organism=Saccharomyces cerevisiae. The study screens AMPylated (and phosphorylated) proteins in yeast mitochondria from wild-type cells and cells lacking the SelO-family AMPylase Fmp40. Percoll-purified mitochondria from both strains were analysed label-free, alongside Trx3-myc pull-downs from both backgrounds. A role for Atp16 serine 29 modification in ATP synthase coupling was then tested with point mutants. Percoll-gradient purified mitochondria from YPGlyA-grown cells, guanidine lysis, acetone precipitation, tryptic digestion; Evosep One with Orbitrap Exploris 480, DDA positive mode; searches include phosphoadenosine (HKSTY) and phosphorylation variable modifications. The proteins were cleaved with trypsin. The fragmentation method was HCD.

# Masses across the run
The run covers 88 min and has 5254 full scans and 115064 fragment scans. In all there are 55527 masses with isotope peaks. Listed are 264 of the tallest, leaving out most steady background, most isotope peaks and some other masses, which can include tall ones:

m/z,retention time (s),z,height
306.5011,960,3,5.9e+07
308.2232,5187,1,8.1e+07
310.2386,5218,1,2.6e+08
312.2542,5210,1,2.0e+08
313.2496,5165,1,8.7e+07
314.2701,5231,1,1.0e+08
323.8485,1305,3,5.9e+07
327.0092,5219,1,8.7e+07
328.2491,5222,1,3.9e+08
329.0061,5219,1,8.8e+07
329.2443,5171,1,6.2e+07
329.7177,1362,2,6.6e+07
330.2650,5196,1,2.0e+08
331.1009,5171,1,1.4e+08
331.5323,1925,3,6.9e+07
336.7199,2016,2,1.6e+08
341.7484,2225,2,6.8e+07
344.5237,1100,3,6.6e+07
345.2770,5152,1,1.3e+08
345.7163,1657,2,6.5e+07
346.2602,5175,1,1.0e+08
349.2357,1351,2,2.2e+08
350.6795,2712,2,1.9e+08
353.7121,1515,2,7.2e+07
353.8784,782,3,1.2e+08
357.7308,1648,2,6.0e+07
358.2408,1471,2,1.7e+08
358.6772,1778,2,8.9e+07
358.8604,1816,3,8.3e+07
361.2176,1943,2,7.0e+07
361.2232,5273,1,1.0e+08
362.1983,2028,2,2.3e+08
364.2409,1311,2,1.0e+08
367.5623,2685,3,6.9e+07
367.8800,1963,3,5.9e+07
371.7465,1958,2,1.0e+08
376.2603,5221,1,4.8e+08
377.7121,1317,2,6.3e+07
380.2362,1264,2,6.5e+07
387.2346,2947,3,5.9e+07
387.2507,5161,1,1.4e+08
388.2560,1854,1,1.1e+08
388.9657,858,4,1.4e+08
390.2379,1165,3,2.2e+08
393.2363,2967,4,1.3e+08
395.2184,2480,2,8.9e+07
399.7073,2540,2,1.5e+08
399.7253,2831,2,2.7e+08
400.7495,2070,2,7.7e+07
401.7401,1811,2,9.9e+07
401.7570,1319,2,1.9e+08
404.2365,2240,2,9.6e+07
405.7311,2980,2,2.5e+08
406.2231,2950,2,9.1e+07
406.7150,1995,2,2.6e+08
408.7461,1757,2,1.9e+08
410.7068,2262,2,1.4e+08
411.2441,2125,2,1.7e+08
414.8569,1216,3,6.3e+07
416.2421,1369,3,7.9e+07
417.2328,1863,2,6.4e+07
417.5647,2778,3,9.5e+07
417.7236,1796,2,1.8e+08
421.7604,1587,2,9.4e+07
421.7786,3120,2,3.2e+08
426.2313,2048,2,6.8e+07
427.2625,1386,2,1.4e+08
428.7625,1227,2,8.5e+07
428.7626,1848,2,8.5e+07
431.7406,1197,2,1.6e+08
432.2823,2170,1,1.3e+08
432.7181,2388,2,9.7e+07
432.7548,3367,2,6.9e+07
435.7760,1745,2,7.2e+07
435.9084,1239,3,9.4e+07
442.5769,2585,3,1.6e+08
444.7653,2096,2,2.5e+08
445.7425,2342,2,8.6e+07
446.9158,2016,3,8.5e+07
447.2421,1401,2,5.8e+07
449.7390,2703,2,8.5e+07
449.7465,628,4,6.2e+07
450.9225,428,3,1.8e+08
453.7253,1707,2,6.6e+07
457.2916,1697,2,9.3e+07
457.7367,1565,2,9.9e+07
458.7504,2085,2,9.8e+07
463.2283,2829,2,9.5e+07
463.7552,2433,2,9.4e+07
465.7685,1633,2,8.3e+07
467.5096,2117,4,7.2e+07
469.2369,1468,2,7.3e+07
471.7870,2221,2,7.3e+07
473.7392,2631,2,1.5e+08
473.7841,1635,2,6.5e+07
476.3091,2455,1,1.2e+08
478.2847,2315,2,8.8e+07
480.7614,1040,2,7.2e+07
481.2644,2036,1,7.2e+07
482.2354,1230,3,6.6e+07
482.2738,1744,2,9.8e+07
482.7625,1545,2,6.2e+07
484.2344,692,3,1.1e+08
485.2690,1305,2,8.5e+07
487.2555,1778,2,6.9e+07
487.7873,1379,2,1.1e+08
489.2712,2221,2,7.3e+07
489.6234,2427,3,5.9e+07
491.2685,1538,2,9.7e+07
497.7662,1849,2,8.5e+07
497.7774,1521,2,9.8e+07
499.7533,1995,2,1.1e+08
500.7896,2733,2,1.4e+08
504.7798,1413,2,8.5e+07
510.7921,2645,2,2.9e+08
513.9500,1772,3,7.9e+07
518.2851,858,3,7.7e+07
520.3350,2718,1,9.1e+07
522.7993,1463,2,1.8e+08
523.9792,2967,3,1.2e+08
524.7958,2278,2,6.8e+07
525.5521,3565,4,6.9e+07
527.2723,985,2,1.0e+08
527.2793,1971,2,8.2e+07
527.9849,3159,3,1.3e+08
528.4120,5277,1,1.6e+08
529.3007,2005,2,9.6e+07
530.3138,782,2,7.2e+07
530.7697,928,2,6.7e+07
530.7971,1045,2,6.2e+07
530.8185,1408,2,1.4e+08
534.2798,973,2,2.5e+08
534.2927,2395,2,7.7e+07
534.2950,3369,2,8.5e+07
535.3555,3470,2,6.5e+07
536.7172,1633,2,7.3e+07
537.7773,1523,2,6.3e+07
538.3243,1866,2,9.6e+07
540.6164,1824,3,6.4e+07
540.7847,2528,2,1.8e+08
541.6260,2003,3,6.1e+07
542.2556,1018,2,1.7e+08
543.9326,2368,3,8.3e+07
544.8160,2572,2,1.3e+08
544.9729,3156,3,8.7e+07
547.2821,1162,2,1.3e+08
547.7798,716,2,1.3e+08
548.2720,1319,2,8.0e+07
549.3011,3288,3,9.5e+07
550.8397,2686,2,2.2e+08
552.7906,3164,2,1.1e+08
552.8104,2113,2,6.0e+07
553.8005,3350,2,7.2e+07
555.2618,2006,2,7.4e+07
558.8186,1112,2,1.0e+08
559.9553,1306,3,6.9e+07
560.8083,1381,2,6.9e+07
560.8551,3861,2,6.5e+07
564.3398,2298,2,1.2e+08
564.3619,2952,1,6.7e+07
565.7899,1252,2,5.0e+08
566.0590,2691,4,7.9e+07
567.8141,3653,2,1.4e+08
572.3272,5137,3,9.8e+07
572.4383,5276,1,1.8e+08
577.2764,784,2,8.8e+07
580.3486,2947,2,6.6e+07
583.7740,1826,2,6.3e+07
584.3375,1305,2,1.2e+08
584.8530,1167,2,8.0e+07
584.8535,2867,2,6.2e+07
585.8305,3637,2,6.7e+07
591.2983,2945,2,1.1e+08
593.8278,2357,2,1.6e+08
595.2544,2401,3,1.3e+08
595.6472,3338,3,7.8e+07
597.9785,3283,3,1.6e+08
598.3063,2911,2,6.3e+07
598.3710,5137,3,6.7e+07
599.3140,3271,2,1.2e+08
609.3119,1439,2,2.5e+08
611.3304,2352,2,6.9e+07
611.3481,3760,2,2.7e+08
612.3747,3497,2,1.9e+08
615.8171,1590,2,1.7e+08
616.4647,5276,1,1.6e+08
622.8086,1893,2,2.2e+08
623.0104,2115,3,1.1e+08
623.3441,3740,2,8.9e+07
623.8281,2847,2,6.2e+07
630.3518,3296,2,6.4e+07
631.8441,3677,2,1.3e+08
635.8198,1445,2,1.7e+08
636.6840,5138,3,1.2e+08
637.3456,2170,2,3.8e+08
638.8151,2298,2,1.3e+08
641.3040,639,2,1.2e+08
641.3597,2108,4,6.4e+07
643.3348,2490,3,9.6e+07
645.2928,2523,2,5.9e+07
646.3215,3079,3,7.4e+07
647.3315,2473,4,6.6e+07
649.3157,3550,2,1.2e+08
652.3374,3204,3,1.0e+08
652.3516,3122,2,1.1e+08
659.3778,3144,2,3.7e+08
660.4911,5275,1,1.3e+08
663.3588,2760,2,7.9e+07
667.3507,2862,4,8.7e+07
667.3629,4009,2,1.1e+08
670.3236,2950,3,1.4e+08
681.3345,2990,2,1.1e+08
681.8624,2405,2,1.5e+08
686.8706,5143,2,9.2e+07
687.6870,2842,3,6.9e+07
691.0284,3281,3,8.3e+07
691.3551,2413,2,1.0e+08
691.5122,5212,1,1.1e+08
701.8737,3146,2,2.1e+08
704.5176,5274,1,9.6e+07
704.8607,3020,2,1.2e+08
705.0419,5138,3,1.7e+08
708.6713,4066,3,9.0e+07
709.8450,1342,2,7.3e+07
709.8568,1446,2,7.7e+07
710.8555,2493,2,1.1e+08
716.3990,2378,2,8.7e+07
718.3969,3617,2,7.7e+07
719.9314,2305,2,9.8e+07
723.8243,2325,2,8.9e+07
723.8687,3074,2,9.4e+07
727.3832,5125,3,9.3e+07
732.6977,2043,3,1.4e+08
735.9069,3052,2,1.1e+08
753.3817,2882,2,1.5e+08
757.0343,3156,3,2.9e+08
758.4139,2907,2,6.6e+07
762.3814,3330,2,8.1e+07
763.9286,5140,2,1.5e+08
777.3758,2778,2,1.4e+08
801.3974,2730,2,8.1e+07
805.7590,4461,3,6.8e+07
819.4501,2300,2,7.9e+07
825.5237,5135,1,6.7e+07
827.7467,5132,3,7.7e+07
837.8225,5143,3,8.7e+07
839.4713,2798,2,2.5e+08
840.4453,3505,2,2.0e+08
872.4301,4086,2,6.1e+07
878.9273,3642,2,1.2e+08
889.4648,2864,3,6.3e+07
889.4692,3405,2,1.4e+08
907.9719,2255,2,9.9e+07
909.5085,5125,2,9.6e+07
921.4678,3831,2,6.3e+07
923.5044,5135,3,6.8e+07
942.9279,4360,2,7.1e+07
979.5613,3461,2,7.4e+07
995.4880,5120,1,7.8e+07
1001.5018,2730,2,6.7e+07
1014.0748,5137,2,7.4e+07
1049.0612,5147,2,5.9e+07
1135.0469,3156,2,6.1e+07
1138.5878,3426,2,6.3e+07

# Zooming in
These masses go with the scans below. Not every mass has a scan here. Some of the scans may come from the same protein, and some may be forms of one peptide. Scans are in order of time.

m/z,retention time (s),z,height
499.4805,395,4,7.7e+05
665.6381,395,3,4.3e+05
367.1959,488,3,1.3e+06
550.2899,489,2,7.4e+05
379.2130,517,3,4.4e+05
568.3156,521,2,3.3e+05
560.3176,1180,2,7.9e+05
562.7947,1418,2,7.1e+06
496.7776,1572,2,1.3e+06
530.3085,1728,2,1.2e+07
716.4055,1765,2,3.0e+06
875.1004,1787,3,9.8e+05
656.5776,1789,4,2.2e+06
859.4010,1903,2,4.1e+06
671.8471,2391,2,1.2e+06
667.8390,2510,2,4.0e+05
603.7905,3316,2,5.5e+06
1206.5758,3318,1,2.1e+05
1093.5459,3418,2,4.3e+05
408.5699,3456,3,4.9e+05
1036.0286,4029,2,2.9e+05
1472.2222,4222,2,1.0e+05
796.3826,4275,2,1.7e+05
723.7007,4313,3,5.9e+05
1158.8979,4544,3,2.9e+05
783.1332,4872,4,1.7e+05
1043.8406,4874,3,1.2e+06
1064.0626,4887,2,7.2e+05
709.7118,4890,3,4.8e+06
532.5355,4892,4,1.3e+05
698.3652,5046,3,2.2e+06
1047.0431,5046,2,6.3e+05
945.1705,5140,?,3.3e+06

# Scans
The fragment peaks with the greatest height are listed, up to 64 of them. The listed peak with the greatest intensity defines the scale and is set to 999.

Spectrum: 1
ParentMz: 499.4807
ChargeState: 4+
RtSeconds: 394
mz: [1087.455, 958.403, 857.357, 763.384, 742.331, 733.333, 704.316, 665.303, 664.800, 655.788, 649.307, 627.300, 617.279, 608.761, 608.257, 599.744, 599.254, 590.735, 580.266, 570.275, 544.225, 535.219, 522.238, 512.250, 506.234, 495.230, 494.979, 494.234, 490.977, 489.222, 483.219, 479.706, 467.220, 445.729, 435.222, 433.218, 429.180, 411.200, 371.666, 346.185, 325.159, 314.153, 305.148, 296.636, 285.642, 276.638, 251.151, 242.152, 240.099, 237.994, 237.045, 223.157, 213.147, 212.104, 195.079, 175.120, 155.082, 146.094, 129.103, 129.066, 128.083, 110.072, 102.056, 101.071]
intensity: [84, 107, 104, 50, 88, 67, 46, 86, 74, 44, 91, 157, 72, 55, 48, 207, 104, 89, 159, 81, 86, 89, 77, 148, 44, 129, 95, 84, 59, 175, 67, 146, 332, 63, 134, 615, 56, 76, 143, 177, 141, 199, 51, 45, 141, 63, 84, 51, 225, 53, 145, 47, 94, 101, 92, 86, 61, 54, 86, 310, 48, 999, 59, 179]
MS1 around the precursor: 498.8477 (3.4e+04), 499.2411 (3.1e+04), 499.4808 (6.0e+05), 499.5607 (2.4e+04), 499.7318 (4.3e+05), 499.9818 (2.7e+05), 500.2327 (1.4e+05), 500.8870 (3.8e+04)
Ion assignments: {"y1": 175.120, "y3": 346.185, "y4": 433.218, "y5": 570.275, "y5++": 285.642, "y6": 627.300, "y6++": 314.153, "y7": 742.331, "y7++": 371.666, "y8": 857.357, "y8++": 429.180, "y9": 958.403, "y9++": 479.706, "y10": 1087.455, "y10++": 544.225, "y11++": 608.257, "y12++": 664.800, "y13++": 733.333, "y13+++": 489.222, "y14+++": 522.238, "y16+++": 580.266, "y5-H2O++": 276.638, "y6-H2O++": 305.148, "y10-H2O++": 535.219, "y11-H2O++": 599.254, "y11-NH3++": 599.744, "y12-H2O++": 655.788, "b2-NH3": 240.099, "b5-H2O": 512.250, "b6-H2O": 649.307, "b6-H2O++": 325.159, "b7-NH3": 763.384, "b8-H2O++": 445.729, "b13-H2O++": 704.316, "a1": 101.071, "parent-H2O++++": 494.979, "parent-NH3++++": 495.230, "HL-CO internal": 223.157, "LQ internal": 242.152, "HL internal": 251.151, "SSVH internal": 411.200, "imm E": 102.056, "imm H": 110.072, "y11++ isotope": 608.761, "y12++ isotope": 665.303}
Rank 1: QQSSVHLQETDDGHSGNR
Assignment confidence: secure
Source protein: Meiotic sister-chromatid recombination protein 6, mitochondrial (MSC6, Q08818)

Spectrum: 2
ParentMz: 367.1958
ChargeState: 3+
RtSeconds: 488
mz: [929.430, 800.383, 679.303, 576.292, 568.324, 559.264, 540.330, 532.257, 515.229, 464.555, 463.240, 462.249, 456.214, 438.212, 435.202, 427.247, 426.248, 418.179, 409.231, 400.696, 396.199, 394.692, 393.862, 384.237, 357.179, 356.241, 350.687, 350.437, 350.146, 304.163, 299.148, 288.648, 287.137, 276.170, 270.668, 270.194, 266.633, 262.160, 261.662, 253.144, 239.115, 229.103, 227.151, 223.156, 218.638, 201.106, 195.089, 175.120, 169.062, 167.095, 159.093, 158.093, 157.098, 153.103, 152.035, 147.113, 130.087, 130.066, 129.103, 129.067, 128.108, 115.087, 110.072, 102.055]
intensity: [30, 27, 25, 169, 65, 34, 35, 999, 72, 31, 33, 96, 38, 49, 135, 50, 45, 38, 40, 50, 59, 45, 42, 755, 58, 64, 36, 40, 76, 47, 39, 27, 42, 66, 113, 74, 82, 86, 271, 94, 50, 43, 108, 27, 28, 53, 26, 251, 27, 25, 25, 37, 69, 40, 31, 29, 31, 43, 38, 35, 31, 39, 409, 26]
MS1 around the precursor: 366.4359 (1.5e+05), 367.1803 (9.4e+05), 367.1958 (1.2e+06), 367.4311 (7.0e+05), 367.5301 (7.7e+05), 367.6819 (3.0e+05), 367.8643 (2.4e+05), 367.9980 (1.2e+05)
Ion assignments: {"y1": 175.120, "y2": 304.163, "y3": 435.202, "y4": 532.257, "y4++": 266.633, "b2": 270.194, "b3": 384.237, "b5": 568.324, "y1-NH3": 158.093, "y2-NH3": 287.137, "y3-NH3": 418.179, "y4-NH3": 515.229, "a3": 356.241, "a5": 540.330, "PM-CO internal": 201.106, "PM internal": 229.103, "imm E": 102.055}
Rank 1: LRNPSPMER
Assignment confidence: secure
Source protein: Meiotic sister-chromatid recombination protein 6, mitochondrial (MSC6, Q08818)

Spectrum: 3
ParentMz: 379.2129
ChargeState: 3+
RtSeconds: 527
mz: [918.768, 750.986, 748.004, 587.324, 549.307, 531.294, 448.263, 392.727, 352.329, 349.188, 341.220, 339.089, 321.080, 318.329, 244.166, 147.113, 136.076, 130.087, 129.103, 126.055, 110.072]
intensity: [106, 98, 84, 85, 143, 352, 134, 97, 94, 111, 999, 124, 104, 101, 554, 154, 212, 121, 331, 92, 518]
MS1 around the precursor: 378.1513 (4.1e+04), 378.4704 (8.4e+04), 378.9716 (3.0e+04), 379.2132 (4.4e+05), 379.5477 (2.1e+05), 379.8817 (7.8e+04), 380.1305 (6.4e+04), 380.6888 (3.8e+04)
Ion assignments: {"y1": 147.113, "y2": 244.166, "y3": 341.220, "y5": 587.324, "b3": 349.188, "b5": 549.307, "y1-H2O": 129.103, "y1-NH3": 130.087, "b5-H2O": 531.294, "imm Y": 136.076}
Rank 1: KGYVTM(ox)VPPK
Assignment confidence: secure
Source protein: Probable transcriptional regulatory protein HAH1 (YGR021W, P53212)

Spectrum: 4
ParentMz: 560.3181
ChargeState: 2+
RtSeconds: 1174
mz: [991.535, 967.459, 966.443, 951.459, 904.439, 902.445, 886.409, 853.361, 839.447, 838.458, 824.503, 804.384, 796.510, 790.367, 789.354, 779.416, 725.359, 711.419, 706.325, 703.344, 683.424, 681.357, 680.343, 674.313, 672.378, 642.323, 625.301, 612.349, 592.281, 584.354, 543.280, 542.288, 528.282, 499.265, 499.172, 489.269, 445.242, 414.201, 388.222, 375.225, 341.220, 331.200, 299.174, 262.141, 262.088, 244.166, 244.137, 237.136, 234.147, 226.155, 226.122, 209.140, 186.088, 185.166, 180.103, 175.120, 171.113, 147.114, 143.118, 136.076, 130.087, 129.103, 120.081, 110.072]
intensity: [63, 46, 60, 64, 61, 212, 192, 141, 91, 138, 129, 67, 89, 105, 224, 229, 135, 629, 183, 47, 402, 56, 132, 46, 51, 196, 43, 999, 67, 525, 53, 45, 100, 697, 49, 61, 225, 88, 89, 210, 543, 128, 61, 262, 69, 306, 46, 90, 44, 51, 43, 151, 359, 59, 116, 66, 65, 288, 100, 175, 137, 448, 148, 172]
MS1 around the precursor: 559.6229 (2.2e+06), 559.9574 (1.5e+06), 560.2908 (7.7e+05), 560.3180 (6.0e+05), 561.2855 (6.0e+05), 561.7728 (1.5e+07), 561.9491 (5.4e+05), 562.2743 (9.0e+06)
Relative to scan 3, this peptide measures about 16.00 Da lighter. Shared peaks include scan 3's y1, y2 and y3.
Ion assignments: {"y1": 147.114, "y2": 244.166, "y3": 341.220, "y6": 672.378, "y9": 991.535, "b6": 680.343, "b7": 779.416, "y1-H2O": 129.103, "y1-NH3": 130.087, "y2-H2O": 226.155, "imm Y": 136.076}
Rank 1: KGYVTMVPPK
Assignment confidence: secure
Source protein: Probable transcriptional regulatory protein HAH1 (YGR021W, P53212)
Likely interfering peptide: RSPTGIVLM(ox)NM(ox)GGPSK (3+, m/z 559.62): y2 234.147, y3 331.200, y4 388.222, y5 445.242, b5 499.265, y6 592.281, b6 612.349, y7 706.325, b7 711.419, b8 824.503, y8 853.361, y9 966.443

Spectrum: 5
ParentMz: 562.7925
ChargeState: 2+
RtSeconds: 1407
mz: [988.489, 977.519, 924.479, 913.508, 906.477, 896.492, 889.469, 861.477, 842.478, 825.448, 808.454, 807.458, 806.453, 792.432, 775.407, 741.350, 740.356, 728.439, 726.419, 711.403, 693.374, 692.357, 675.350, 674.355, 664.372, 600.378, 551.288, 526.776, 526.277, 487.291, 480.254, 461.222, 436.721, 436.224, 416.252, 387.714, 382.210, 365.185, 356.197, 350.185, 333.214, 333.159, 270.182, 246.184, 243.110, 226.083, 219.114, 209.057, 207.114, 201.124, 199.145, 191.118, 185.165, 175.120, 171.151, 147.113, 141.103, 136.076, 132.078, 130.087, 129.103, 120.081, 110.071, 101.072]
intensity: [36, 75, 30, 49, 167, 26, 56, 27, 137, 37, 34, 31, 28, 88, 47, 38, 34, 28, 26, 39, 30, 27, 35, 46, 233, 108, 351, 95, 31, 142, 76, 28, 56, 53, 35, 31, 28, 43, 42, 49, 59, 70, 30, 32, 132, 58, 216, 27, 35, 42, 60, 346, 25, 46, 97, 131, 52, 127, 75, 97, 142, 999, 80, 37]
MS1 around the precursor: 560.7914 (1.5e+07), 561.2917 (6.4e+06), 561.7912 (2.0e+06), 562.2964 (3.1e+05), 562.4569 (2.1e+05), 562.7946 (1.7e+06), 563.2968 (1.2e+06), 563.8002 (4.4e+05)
Ion assignments: {"y1": 147.113, "y2": 246.184, "y3": 333.214, "y4": 480.254, "y5": 551.288, "y6": 664.372, "y7": 792.432, "y8": 906.477, "y9": 977.519, "b2": 219.114, "b3": 333.159, "b4": 461.222, "y1-H2O": 129.103, "y1-NH3": 130.087, "y4-CH4SO": 416.252, "y5-CH4SO": 487.291, "y6-CH4SO": 600.378, "y7-CH4SO": 728.439, "y7-NH3": 775.407, "y7-H2O++": 387.714, "y8-CH4SO": 842.478, "a2": 191.118, "NQ internal": 243.110, "NQI internal": 356.197, "imm Q": 101.072, "imm F": 120.081}
Rank 1: FANQIAM(ox)SVK
Assignment confidence: secure
Source protein: Probable transcriptional regulatory protein HAH1 (YGR021W, P53212)

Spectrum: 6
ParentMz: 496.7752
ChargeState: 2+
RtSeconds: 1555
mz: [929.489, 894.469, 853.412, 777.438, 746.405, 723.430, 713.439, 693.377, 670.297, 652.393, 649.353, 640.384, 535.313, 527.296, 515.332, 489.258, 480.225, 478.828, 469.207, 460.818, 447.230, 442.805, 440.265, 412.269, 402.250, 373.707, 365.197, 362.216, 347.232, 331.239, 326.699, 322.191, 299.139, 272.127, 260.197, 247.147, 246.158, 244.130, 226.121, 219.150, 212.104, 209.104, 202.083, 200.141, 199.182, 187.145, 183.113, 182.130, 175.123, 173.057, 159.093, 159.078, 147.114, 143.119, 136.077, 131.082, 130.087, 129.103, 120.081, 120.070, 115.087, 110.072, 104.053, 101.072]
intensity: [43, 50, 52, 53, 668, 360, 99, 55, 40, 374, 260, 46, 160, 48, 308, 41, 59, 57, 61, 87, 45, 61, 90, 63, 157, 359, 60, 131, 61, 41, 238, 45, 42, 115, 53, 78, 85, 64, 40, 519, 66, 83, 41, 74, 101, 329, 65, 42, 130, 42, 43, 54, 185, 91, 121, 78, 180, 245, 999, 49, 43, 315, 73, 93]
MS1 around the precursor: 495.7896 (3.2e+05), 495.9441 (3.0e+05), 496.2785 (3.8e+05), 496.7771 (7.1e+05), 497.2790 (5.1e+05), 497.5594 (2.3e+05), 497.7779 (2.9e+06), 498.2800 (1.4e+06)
Ion assignments: {"y1": 147.114, "y2": 260.197, "y3": 347.232, "y5": 535.313, "y6": 649.353, "y7": 746.405, "y7++": 373.707, "b2": 247.147, "y1-H2O": 129.103, "y1-NH3": 130.087, "y7-NH3++": 365.197, "a2": 219.150, "NS internal": 202.083, "PN internal": 212.104, "PNS internal": 299.139, "imm F": 120.081}
Rank 1: VFPNSTSLK
Assignment confidence: secure
Source protein: Meiotic sister-chromatid recombination protein 6, mitochondrial (MSC6, Q08818)
Likely interfering peptide: TTLIQSAMIDHKK (3+, m/z 495.94): y3 412.269, y4 527.296, y5 640.384, y8 929.489

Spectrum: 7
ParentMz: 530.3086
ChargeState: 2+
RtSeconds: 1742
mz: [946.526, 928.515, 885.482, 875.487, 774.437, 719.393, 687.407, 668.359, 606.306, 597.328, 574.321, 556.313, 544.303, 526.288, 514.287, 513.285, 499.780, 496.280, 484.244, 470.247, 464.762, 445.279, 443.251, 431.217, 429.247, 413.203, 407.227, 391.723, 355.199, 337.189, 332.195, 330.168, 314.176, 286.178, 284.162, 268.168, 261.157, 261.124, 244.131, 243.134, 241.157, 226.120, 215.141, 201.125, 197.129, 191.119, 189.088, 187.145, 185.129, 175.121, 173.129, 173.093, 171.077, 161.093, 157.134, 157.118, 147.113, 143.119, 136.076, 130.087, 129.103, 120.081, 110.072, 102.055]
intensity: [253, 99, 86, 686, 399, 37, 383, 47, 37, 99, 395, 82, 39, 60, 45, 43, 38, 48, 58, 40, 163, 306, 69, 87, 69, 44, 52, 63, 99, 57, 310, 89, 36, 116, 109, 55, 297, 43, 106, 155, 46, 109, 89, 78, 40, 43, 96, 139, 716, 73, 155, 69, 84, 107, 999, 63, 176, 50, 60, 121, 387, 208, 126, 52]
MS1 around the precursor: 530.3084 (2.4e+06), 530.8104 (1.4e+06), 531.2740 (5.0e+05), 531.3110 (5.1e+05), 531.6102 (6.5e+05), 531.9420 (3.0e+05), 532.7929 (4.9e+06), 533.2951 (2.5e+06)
Ion assignments: {"y1": 147.113, "y2": 261.157, "y3": 332.195, "y4": 445.279, "y5": 574.321, "y6": 687.407, "y7": 774.437, "y8": 875.487, "y9": 946.526, "b2": 185.129, "b3": 286.178, "y1-H2O": 129.103, "y1-NH3": 130.087, "y2-NH3": 244.131, "y5-H2O": 556.313, "y8-H2O++": 429.247, "y9-H2O": 928.515, "y9-H2O++": 464.762, "b3-H2O": 268.168, "b4-H2O": 355.199, "b6-H2O": 597.328, "a2": 157.134, "TS-CO internal": 161.093, "TS-H2O internal": 171.077, "AT internal": 173.093, "SI-CO internal": 173.129, "TS internal": 189.088, "SI internal": 201.125, "IE-CO internal": 215.141, "IE internal": 243.134, "SIE internal": 330.168, "TSIE internal": 431.217, "SIEL internal": 443.251, "imm E": 102.055}
Rank 1: LATSIELANK
Assignment confidence: secure
Source protein: Probable transcriptional regulatory protein HAH1 (YGR021W, P53212)

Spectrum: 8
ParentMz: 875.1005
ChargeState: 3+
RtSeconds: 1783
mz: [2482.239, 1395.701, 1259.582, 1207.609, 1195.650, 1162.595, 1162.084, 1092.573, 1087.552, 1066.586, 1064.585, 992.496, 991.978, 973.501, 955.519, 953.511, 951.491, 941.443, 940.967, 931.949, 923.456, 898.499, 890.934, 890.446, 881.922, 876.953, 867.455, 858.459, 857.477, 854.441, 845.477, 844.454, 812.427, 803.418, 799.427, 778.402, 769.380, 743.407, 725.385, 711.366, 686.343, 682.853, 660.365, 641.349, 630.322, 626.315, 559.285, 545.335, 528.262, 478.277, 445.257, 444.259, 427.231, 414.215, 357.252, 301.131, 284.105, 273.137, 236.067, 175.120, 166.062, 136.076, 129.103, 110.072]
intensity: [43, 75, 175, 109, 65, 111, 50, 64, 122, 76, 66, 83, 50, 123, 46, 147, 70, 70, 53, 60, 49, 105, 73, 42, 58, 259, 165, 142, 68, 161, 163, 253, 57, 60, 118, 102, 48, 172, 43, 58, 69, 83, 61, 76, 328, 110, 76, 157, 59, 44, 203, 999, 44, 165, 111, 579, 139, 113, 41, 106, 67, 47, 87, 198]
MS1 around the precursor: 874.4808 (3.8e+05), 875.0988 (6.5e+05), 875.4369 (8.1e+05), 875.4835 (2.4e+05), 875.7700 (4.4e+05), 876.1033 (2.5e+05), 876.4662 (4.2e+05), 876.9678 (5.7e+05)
Ion assignments: {"y1": 175.120, "y4": 444.259, "y5": 559.285, "y6": 630.322, "y7": 743.407, "y8": 844.454, "y9": 973.501, "y10": 1087.552, "y12": 1259.582, "y17++": 923.456, "y18++": 991.978, "y21++": 1162.084, "b2": 301.131, "b3": 414.215, "b4": 528.262, "b5": 641.349, "b6": 778.402, "b10++": 626.315, "b11++": 682.853, "b12++": 711.366, "y4-NH3": 427.231, "b16-H2O++": 931.949, "a2": 273.137, "HLNI internal": 478.277, "imm H": 110.072, "imm Y": 136.076, "y21++ isotope": 1162.595}
Rank 1: YHLNIHKDTELGDNETIADPTAR
Assignment confidence: secure
Source protein: Mitochondrial zinc maintenance protein 1, mitochondrial (MZM1, Q03429)

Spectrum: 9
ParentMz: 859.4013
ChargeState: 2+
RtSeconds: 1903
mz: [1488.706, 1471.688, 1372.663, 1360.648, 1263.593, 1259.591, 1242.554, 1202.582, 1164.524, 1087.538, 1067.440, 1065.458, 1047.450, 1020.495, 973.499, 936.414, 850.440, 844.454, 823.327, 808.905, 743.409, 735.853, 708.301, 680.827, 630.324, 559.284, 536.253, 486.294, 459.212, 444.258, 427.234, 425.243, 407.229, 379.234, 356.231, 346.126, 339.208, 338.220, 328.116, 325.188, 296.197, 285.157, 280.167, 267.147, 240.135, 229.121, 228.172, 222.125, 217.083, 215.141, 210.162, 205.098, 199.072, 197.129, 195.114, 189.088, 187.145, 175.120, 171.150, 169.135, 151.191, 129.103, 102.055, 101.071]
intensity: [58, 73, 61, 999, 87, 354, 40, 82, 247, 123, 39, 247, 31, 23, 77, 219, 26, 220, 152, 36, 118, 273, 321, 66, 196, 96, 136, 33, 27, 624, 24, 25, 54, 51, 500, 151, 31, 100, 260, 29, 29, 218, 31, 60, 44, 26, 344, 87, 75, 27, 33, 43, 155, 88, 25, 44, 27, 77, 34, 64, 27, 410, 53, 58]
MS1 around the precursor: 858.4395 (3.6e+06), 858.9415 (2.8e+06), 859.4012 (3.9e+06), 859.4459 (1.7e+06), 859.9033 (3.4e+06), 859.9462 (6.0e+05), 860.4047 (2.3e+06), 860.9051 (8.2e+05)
Relative to scan 8, this peptide measures about 905.49 Da lighter. Shared peaks include that scan's y4, y5, y6, y7, y8, y9, y10 and y12.
Ion assignments: {"y1": 175.120, "y4": 444.258, "y5": 559.284, "y6": 630.324, "y7": 743.409, "y8": 844.454, "y9": 973.499, "y10": 1087.538, "y12": 1259.591, "y13": 1372.663, "b2": 217.083, "b3": 346.126, "b4": 459.212, "y4-NH3": 427.234, "y12-NH3": 1242.554, "b2-H2O": 199.072, "b3-H2O": 328.116, "a2": 189.088, "imm E": 102.055}
Rank 1: DTELGDNETIADPTAR
Assignment confidence: secure
Source protein: Mitochondrial zinc maintenance protein 1, mitochondrial (MZM1, Q03429)

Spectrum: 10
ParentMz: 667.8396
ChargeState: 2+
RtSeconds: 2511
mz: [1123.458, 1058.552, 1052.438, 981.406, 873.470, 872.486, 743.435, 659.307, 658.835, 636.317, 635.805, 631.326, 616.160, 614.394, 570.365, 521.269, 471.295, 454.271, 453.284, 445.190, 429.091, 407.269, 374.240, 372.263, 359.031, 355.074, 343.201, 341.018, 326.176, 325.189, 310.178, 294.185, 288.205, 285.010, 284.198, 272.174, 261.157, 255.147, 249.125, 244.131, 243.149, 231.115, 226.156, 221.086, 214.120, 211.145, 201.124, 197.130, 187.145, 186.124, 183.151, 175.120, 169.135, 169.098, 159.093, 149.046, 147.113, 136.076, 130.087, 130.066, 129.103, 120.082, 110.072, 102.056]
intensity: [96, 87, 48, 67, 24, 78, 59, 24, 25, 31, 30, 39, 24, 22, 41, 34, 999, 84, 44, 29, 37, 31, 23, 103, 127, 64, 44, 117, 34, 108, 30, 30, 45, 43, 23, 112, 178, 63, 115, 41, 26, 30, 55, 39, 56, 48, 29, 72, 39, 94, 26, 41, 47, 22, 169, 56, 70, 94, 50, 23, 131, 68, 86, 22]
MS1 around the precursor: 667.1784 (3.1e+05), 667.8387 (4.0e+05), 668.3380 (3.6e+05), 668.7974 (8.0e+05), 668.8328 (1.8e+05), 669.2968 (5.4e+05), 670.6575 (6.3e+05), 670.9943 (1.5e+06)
Ion assignments: {"y1": 147.113, "y3": 372.263, "y5": 614.394, "y6": 743.435, "y7": 872.486, "y8": 1058.552, "y1-H2O": 129.103, "y1-NH3": 130.087, "y8-NH3++": 521.269, "b3-H2O": 445.190, "a1": 102.056, "a2": 249.125, "parent-H2O++": 658.835, "imm F": 120.082, "imm W": 159.093}
Rank 1: EFWEEELPKK
Assignment confidence: secure
Source protein: Meiotic sister-chromatid recombination protein 6, mitochondrial (MSC6, Q08818)

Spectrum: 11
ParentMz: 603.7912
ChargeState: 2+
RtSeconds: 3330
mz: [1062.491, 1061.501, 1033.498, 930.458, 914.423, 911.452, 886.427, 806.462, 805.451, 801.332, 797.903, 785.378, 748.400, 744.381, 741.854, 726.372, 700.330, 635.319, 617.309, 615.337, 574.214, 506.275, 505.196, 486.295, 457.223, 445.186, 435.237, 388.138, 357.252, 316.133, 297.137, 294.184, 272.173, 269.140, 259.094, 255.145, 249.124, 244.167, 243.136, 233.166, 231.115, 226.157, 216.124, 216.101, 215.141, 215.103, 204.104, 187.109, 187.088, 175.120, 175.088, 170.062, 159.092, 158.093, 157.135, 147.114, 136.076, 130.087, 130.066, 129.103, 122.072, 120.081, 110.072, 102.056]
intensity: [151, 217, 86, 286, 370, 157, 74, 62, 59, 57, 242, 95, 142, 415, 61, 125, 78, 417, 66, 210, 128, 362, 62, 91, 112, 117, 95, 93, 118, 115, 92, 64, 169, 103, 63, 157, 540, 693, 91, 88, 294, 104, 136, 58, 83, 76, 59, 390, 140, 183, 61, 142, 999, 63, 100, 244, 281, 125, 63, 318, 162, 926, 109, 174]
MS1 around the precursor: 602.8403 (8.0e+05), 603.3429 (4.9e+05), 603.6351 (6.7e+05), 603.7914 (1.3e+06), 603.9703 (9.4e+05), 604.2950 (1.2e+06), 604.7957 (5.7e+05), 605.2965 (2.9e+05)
Relative to scan 10, the neutral mass is about 128.10 Da lighter. Shared peaks include that scan's y1. Moved by the same mass: that scan's y3 to 244.167 (y2 here), y5 to 486.295 (y4 here), y6 to 615.337 (y5 here), y7 to 744.381 (y6 here), y8 to 930.458 (y7 here).
Ion assignments: {"y1": 147.114, "y2": 244.167, "y3": 357.252, "y4": 486.295, "y5": 615.337, "y6": 744.381, "y7": 930.458, "y1-H2O": 129.103, "y1-NH3": 130.087, "y2-H2O": 226.157, "y6-H2O": 726.372, "y7-NH3++": 457.223, "b3-H2O": 445.186, "a1": 102.056, "a2": 249.124, "EL-CO internal": 215.141, "EL internal": 243.136, "EE internal": 259.094, "WE internal": 316.133, "EEE internal": 388.138, "WEEE internal": 574.214, "imm F": 120.081, "imm W": 159.092}
Rank 1: EFWEEELPK
Assignment confidence: secure
Source protein: Meiotic sister-chromatid recombination protein 6, mitochondrial (MSC6, Q08818)

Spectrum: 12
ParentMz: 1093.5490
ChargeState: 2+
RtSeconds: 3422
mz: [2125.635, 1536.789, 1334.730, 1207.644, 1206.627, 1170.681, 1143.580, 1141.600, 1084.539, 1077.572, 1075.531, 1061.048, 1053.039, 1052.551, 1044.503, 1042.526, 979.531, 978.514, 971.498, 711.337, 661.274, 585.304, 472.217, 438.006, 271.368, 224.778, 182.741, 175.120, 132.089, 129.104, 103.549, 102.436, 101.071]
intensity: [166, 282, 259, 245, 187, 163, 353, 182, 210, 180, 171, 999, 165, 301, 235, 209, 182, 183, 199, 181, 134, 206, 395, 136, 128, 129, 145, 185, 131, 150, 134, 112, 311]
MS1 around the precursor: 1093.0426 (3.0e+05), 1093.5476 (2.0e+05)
Ion assignments: {"y1": 175.120, "y5": 711.337, "y7": 971.498, "y8": 1042.526, "y9": 1141.600, "b4": 472.217, "b5": 585.304, "b9": 1044.503, "b10": 1143.580, "y11-CH4SO": 1334.730, "y13-CH4SO": 1536.789, "parent-CH4SO++": 1061.048, "parent-NH3++": 1084.539, "imm Q": 101.071}
Rank 1: NTQQLSDKEVAFINQFM(ox)R selected as M+1
Assignment confidence: probable
Source protein: Meiotic sister-chromatid recombination protein 6, mitochondrial (MSC6, Q08818)

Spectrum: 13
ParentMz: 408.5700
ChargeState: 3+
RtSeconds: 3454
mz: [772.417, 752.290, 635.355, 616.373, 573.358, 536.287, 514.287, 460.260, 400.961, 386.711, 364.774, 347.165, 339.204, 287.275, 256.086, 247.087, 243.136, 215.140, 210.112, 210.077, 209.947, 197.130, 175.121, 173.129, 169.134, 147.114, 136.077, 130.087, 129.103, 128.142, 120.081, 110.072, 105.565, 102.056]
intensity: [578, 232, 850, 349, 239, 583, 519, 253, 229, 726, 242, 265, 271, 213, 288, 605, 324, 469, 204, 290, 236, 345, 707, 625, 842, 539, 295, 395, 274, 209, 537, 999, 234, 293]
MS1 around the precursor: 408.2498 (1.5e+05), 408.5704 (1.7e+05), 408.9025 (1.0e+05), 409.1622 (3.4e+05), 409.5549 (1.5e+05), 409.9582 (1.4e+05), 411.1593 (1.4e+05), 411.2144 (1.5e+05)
Ion assignments: {"y1": 175.121, "y4": 536.287, "y5": 635.355, "y6": 772.417, "y6++": 386.711, "y9++": 514.287, "b2": 197.130, "b4": 339.204, "a2": 169.134, "imm H": 110.072, "imm F": 120.081}
Rank 1: PVAALHVDFVR
Assignment confidence: secure
Source protein: 5-methyltetrahydropteroyltriglutamate--homocysteine methyltransferase (MET6, P05694)

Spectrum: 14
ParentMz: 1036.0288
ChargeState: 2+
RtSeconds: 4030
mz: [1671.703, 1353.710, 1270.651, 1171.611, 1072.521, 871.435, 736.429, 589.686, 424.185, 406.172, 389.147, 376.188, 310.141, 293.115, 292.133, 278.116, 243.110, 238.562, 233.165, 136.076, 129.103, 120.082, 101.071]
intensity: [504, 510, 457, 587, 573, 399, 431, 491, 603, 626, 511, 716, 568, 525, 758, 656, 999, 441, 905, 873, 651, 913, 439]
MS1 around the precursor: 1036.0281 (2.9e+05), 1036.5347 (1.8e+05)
Ion assignments: {"y2": 310.141, "y3": 424.185, "b3": 376.188, "b9": 1072.521, "b10": 1171.611, "b11": 1270.651, "y2-H2O": 292.133, "y2-NH3": 293.115, "y3-H2O": 406.172, "b12-H2O": 1353.710, "a2": 233.165, "NQ internal": 243.110, "YN internal": 278.116, "imm Q": 101.071, "imm F": 120.082, "imm Y": 136.076}
Rank 1: FIDLDKPDQVVTIYNQY
Assignment confidence: probable
Source protein: Meiotic sister-chromatid recombination protein 6, mitochondrial (MSC6, Q08818)

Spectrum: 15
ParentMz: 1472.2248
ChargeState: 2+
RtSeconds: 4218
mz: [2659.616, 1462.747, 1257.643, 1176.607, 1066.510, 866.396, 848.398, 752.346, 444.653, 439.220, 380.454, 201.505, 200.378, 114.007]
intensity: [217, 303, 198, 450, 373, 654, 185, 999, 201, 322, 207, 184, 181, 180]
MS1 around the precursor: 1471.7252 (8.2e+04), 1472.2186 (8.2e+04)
Ion assignments: {"y3": 439.220, "y6": 752.346, "y7": 866.396, "y9": 1066.510, "b7": 848.398}
Rank 1: FQAEDTRPQFDLLQSVSINPTDYEK selected as M+2
Assignment confidence: uncertain
Source protein: Meiotic sister-chromatid recombination protein 6, mitochondrial (MSC6, Q08818), if the peptide is right

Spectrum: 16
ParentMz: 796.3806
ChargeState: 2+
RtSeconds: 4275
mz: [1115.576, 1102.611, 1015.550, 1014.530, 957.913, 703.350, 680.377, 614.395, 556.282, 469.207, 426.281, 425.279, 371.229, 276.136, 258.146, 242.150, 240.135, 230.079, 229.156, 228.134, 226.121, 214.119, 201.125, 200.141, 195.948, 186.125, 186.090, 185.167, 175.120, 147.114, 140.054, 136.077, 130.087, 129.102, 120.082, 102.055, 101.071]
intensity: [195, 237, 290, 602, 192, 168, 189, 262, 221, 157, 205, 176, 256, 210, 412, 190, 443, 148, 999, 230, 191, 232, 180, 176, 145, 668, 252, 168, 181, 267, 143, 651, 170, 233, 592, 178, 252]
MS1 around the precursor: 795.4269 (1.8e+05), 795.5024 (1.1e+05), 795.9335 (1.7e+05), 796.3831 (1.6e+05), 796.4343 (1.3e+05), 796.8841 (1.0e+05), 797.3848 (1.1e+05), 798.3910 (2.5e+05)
Ion assignments: {"y1": 147.114, "y4": 556.282, "y5": 703.350, "y8": 1014.530, "y9": 1115.576, "b2": 186.090, "y1-H2O": 129.102, "y1-NH3": 130.087, "imm F": 120.082}
Rank 1: ANGSM(ox)TPTLFFFDK
Assignment confidence: probable
Source protein: Probable transcriptional regulatory protein HAH1 (YGR021W, P53212)

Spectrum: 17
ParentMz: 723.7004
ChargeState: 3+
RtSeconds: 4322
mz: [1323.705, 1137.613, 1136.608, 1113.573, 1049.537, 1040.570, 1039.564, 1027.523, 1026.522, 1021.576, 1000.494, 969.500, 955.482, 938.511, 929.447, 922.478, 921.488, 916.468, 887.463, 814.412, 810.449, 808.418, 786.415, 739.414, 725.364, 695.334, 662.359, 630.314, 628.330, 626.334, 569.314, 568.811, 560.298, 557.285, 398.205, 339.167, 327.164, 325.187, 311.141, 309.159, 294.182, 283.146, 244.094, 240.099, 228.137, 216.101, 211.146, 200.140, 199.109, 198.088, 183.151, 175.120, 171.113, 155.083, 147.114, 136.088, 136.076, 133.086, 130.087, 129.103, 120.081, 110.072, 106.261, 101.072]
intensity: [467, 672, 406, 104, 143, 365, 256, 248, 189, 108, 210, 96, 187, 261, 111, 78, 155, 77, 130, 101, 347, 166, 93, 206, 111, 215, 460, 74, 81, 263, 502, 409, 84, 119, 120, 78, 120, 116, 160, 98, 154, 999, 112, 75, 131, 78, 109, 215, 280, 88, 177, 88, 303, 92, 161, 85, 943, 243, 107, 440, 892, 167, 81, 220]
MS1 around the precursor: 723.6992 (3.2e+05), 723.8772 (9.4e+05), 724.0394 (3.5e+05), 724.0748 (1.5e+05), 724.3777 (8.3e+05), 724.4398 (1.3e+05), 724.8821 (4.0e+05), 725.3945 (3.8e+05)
Ion assignments: {"y1": 175.120, "y5": 695.334, "y6": 808.418, "y7": 955.482, "y8": 1026.522, "b2": 216.101, "b2-H2O": 198.088, "imm Q": 101.072, "imm F": 120.081}
Rank 1: NTQQLSDKEVAFINQFMR
Assignment confidence: probable
Source protein: Meiotic sister-chromatid recombination protein 6, mitochondrial (MSC6, Q08818)

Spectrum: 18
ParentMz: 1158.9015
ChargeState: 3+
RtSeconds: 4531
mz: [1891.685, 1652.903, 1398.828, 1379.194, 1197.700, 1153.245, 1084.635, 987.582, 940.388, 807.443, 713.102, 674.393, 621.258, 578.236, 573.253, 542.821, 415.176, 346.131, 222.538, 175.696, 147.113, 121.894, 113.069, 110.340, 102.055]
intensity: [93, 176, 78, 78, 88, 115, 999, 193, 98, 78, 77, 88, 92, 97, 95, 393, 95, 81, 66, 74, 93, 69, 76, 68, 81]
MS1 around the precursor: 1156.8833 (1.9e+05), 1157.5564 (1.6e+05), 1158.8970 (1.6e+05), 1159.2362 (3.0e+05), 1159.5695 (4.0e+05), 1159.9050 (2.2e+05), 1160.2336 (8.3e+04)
Ion assignments: {"y1": 147.113, "y9": 987.582, "y10": 1084.635, "y10++": 542.821, "y11": 1197.700, "y16": 1652.903, "b5": 573.253, "YNH internal": 415.176, "YYNH internal": 578.236, "imm E": 102.055}
Rank 1: VSEEQFNTFYYNHYPSDGVLPPTLDTLSIK
Assignment confidence: uncertain
Source protein: Meiotic sister-chromatid recombination protein 6, mitochondrial (MSC6, Q08818), if the peptide is right

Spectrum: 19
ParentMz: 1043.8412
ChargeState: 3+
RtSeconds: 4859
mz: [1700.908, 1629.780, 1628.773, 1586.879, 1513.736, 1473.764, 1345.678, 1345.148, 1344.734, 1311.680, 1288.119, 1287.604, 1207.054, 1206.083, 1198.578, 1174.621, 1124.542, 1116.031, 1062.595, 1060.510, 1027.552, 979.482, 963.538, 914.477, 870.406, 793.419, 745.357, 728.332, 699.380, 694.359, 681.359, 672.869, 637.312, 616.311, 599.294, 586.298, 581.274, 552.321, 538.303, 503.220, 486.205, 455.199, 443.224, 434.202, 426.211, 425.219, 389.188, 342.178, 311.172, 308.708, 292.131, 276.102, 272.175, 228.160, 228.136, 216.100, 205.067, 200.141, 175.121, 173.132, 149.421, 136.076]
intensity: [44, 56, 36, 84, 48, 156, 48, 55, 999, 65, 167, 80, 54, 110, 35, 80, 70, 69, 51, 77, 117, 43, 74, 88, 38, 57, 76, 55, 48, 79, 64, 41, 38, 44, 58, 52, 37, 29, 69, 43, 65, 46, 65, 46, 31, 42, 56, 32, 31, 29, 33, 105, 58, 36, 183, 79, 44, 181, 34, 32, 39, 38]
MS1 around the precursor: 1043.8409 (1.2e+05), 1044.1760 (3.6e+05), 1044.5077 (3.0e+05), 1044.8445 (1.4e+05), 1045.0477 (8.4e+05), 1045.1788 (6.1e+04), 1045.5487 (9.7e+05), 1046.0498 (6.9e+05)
Ion assignments: {"y1": 175.121, "y2": 272.175, "y5": 586.298, "y6": 699.380, "y8": 914.477, "y9": 1027.552, "y10": 1174.621, "y11": 1311.680, "y13": 1513.736, "y14": 1628.773, "y18++": 1060.510, "y19++": 1124.542, "y20++": 1206.083, "y21++": 1287.604, "b2": 228.136, "b3": 342.178, "b4": 443.224, "y6-H2O": 681.359, "y15-NH3++": 870.406, "y19-NH3++": 1116.031, "b4-H2O": 425.219, "b5-H2O": 538.303, "b20-H2O++": 1207.054, "a2": 200.141, "imm Y": 136.076, "y14 isotope": 1629.780}
Rank 1: NLNTLYYQYTVQDSDHFLSQIENAPR
Assignment confidence: secure
Source protein: Meiotic sister-chromatid recombination protein 6, mitochondrial (MSC6, Q08818)

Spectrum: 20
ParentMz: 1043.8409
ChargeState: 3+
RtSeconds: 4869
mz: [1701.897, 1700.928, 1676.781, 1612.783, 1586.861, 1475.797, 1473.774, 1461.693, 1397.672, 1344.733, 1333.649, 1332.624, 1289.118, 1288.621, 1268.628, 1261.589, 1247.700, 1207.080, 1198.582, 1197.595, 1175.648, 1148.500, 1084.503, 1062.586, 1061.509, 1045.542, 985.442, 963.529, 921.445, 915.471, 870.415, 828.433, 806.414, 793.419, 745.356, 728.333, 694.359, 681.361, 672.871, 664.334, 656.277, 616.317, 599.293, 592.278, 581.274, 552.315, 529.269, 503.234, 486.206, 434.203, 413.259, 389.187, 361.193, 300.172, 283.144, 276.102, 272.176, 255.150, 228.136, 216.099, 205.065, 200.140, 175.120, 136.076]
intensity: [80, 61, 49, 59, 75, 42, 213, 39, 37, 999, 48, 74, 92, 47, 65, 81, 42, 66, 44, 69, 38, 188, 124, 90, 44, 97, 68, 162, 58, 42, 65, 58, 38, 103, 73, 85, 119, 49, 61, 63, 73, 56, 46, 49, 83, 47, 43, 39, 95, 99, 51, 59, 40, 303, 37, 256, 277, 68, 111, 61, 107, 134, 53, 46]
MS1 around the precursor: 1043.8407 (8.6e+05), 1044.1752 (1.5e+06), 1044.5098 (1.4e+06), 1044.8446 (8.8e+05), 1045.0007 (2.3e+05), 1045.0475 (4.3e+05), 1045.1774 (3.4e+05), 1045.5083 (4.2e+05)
The same precursor as scan 19 and at about the same time. Recurring here: scan 19's b2, y1 and y2.
Ion assignments: {"y1": 175.120, "y2": 272.176, "b2": 228.136, "y2-NH3": 255.150, "y6-H2O": 681.361, "y15-NH3++": 870.415, "b20-H2O++": 1207.080, "a2": 200.140, "imm Y": 136.076}
Rank 1: NLNTLYYQYTVQDSDHFLSQIENAPR
Assignment confidence: uncertain
Source protein: Meiotic sister-chromatid recombination protein 6, mitochondrial (MSC6, Q08818), if the peptide is right

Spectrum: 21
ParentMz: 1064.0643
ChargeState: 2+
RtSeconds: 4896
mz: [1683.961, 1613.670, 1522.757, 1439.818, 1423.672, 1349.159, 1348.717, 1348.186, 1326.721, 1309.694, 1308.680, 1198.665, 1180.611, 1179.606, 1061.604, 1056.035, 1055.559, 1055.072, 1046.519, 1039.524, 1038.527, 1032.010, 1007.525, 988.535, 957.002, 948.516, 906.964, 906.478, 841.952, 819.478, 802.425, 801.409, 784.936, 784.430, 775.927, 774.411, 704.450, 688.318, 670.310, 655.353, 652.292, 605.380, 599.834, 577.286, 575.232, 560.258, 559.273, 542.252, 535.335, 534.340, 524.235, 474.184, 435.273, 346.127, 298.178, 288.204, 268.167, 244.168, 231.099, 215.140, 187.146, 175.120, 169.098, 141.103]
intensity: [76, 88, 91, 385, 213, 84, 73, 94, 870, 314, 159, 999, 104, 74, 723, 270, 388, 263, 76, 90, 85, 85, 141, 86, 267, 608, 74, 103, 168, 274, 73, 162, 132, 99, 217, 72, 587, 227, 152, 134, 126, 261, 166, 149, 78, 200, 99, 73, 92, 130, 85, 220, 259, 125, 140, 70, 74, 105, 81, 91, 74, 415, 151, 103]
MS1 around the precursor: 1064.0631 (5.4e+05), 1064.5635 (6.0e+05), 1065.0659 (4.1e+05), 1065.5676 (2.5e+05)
Ion assignments: {"y1": 175.120, "y2": 288.204, "y3": 435.273, "y4": 534.340, "y5": 605.380, "y6": 704.450, "y7": 819.478, "y8": 948.516, "y9": 1061.604, "y10": 1198.665, "y10++": 599.834, "y11": 1326.721, "y12": 1439.818, "y13++": 784.430, "y14++": 841.952, "y15++": 906.478, "y16++": 957.002, "y17++": 1007.525, "b2": 215.140, "b5": 560.258, "b6": 688.318, "b7": 801.409, "b10": 1179.606, "b12": 1423.672, "b13": 1522.757, "y11-NH3": 1309.694, "y11-NH3++": 655.353, "y13-NH3++": 775.927, "b3-H2O": 298.178, "b5-H2O": 542.252, "b6-H2O": 670.310, "a2": 187.146, "parent-H2O++": 1055.072, "parent-NH3++": 1055.559, "TE internal": 231.099, "TED internal": 346.127, "TEDQ internal": 474.184, "y13++ isotope": 784.936, "b10 isotope": 1180.611}
Rank 1: LTTEDQIQHLEDVAVFLR
Assignment confidence: secure
Source protein: Mitochondrial zinc maintenance protein 1, mitochondrial (MZM1, Q03429)

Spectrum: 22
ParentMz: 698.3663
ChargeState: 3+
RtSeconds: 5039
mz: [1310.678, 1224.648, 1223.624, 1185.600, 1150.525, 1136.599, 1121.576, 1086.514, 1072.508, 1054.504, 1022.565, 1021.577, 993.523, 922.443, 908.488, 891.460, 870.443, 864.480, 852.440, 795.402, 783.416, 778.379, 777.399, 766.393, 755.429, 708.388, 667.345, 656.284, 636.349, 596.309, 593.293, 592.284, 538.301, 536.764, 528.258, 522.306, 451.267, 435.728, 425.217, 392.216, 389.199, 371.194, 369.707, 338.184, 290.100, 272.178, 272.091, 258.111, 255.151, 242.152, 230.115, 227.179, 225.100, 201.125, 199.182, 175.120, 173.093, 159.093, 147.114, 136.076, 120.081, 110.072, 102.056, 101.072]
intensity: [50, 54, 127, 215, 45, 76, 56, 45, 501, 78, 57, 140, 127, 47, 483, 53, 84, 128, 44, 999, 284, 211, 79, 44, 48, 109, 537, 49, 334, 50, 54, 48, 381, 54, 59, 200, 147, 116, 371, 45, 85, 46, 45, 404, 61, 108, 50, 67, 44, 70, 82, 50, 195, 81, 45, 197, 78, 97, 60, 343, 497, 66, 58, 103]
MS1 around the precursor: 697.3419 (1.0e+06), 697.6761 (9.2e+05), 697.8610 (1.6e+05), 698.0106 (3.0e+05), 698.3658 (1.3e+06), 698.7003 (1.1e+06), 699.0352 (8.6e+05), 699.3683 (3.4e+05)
Ion assignments: {"y1": 175.120, "y3": 425.217, "y4": 538.301, "y5": 667.345, "y6": 795.402, "y7": 908.488, "y8": 1021.577, "y9": 1136.599, "y10": 1223.624, "y11": 1310.678, "b2": 225.100, "b3": 338.184, "b4": 451.267, "b5": 522.306, "b6": 636.349, "b7": 783.416, "b7++": 392.216, "b8": 870.443, "b8++": 435.728, "b10": 1072.508, "b10++": 536.764, "b11": 1185.600, "b11++": 593.293, "y6-H2O": 777.399, "y6-H2O++": 389.199, "y7-NH3": 891.460, "b7-NH3": 766.393, "b8-H2O": 852.440, "b10-H2O": 1054.504, "a7": 755.429, "LL-CO internal": 199.182, "LS internal": 201.125, "LL internal": 227.179, "QE-CO internal": 230.115, "LQ internal": 242.152, "QE internal": 258.111, "SSD-H2O internal": 272.091, "SSD internal": 290.100, "LQE internal": 371.194, "imm Q": 101.072, "imm E": 102.056, "imm H": 110.072, "imm F": 120.081, "imm Y": 136.076}
Rank 1: SHLLANFSSDLLQELSYR
Assignment confidence: secure
Source protein: Meiotic sister-chromatid recombination protein 6, mitochondrial (MSC6, Q08818)

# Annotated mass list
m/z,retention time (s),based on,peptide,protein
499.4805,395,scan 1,QQSSVHLQETDDGHSGNR,MSC6
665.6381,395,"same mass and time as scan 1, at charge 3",QQSSVHLQETDDGHSGNR,MSC6
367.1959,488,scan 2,LRNPSPMER,MSC6
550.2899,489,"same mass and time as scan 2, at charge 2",LRNPSPMER,MSC6
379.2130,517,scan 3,KGYVTM(ox)VPPK,YGR021W
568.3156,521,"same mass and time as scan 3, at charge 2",KGYVTM(ox)VPPK,YGR021W
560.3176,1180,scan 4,KGYVTMVPPK,YGR021W
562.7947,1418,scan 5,FANQIAM(ox)SVK,YGR021W
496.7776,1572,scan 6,VFPNSTSLK,MSC6
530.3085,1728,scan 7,LATSIELANK,YGR021W
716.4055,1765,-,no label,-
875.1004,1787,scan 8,YHLNIHKDTELGDNETIADPTAR,MZM1
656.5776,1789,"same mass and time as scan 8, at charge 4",YHLNIHKDTELGDNETIADPTAR,MZM1
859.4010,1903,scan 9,DTELGDNETIADPTAR,MZM1
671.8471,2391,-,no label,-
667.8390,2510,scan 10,EFWEEELPKK,MSC6
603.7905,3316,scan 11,EFWEEELPK,MSC6
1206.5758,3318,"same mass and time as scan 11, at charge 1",EFWEEELPK,MSC6
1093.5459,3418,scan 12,NTQQLSDKEVAFINQFM(ox)R selected as M+1,MSC6
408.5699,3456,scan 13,PVAALHVDFVR,MET6
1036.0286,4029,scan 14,FIDLDKPDQVVTIYNQY,MSC6
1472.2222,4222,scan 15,FQAEDTRPQFDLLQSVSINPTDYEK selected as M+2 (uncertain),"MSC6, if the peptide is right"
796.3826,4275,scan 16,ANGSM(ox)TPTLFFFDK,YGR021W
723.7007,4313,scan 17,NTQQLSDKEVAFINQFMR,MSC6
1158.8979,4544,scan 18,VSEEQFNTFYYNHYPSDGVLPPTLDTLSIK (uncertain),"MSC6, if the peptide is right"
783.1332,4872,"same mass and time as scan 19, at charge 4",NLNTLYYQYTVQDSDHFLSQIENAPR,MSC6
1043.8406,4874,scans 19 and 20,NLNTLYYQYTVQDSDHFLSQIENAPR,MSC6
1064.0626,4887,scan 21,LTTEDQIQHLEDVAVFLR,MZM1
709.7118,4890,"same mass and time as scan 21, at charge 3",LTTEDQIQHLEDVAVFLR,MZM1
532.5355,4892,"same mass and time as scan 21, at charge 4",LTTEDQIQHLEDVAVFLR,MZM1
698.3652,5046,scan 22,SHLLANFSSDLLQELSYR,MSC6
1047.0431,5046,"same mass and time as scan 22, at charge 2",SHLLANFSSDLLQELSYR,MSC6
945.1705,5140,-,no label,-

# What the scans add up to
- Scans 1, 2, 6, 10, 11, 12, 14, 17, 19 and 22: 9 peptides of Meiotic sister-chromatid recombination protein 6, mitochondrial (MSC6, Q08818). These scans cover residues 30-47, 93-119, 251-276, 306-322, 325-333, 392-401 and 644-661 of its 692 residues. Scans 15, 18 and 20 may belong here too.
- Scans 3, 4, 5, 7 and 16: 4 peptides of Probable transcriptional regulatory protein HAH1 (YGR021W, P53212). These scans cover residues 53-62, 76-85 and 151-174 of its 290 residues.
- Scans 8, 9 and 21: 3 peptides of Mitochondrial zinc maintenance protein 1, mitochondrial (MZM1, Q03429). These scans cover residues 48-65 and 84-106 of its 123 residues.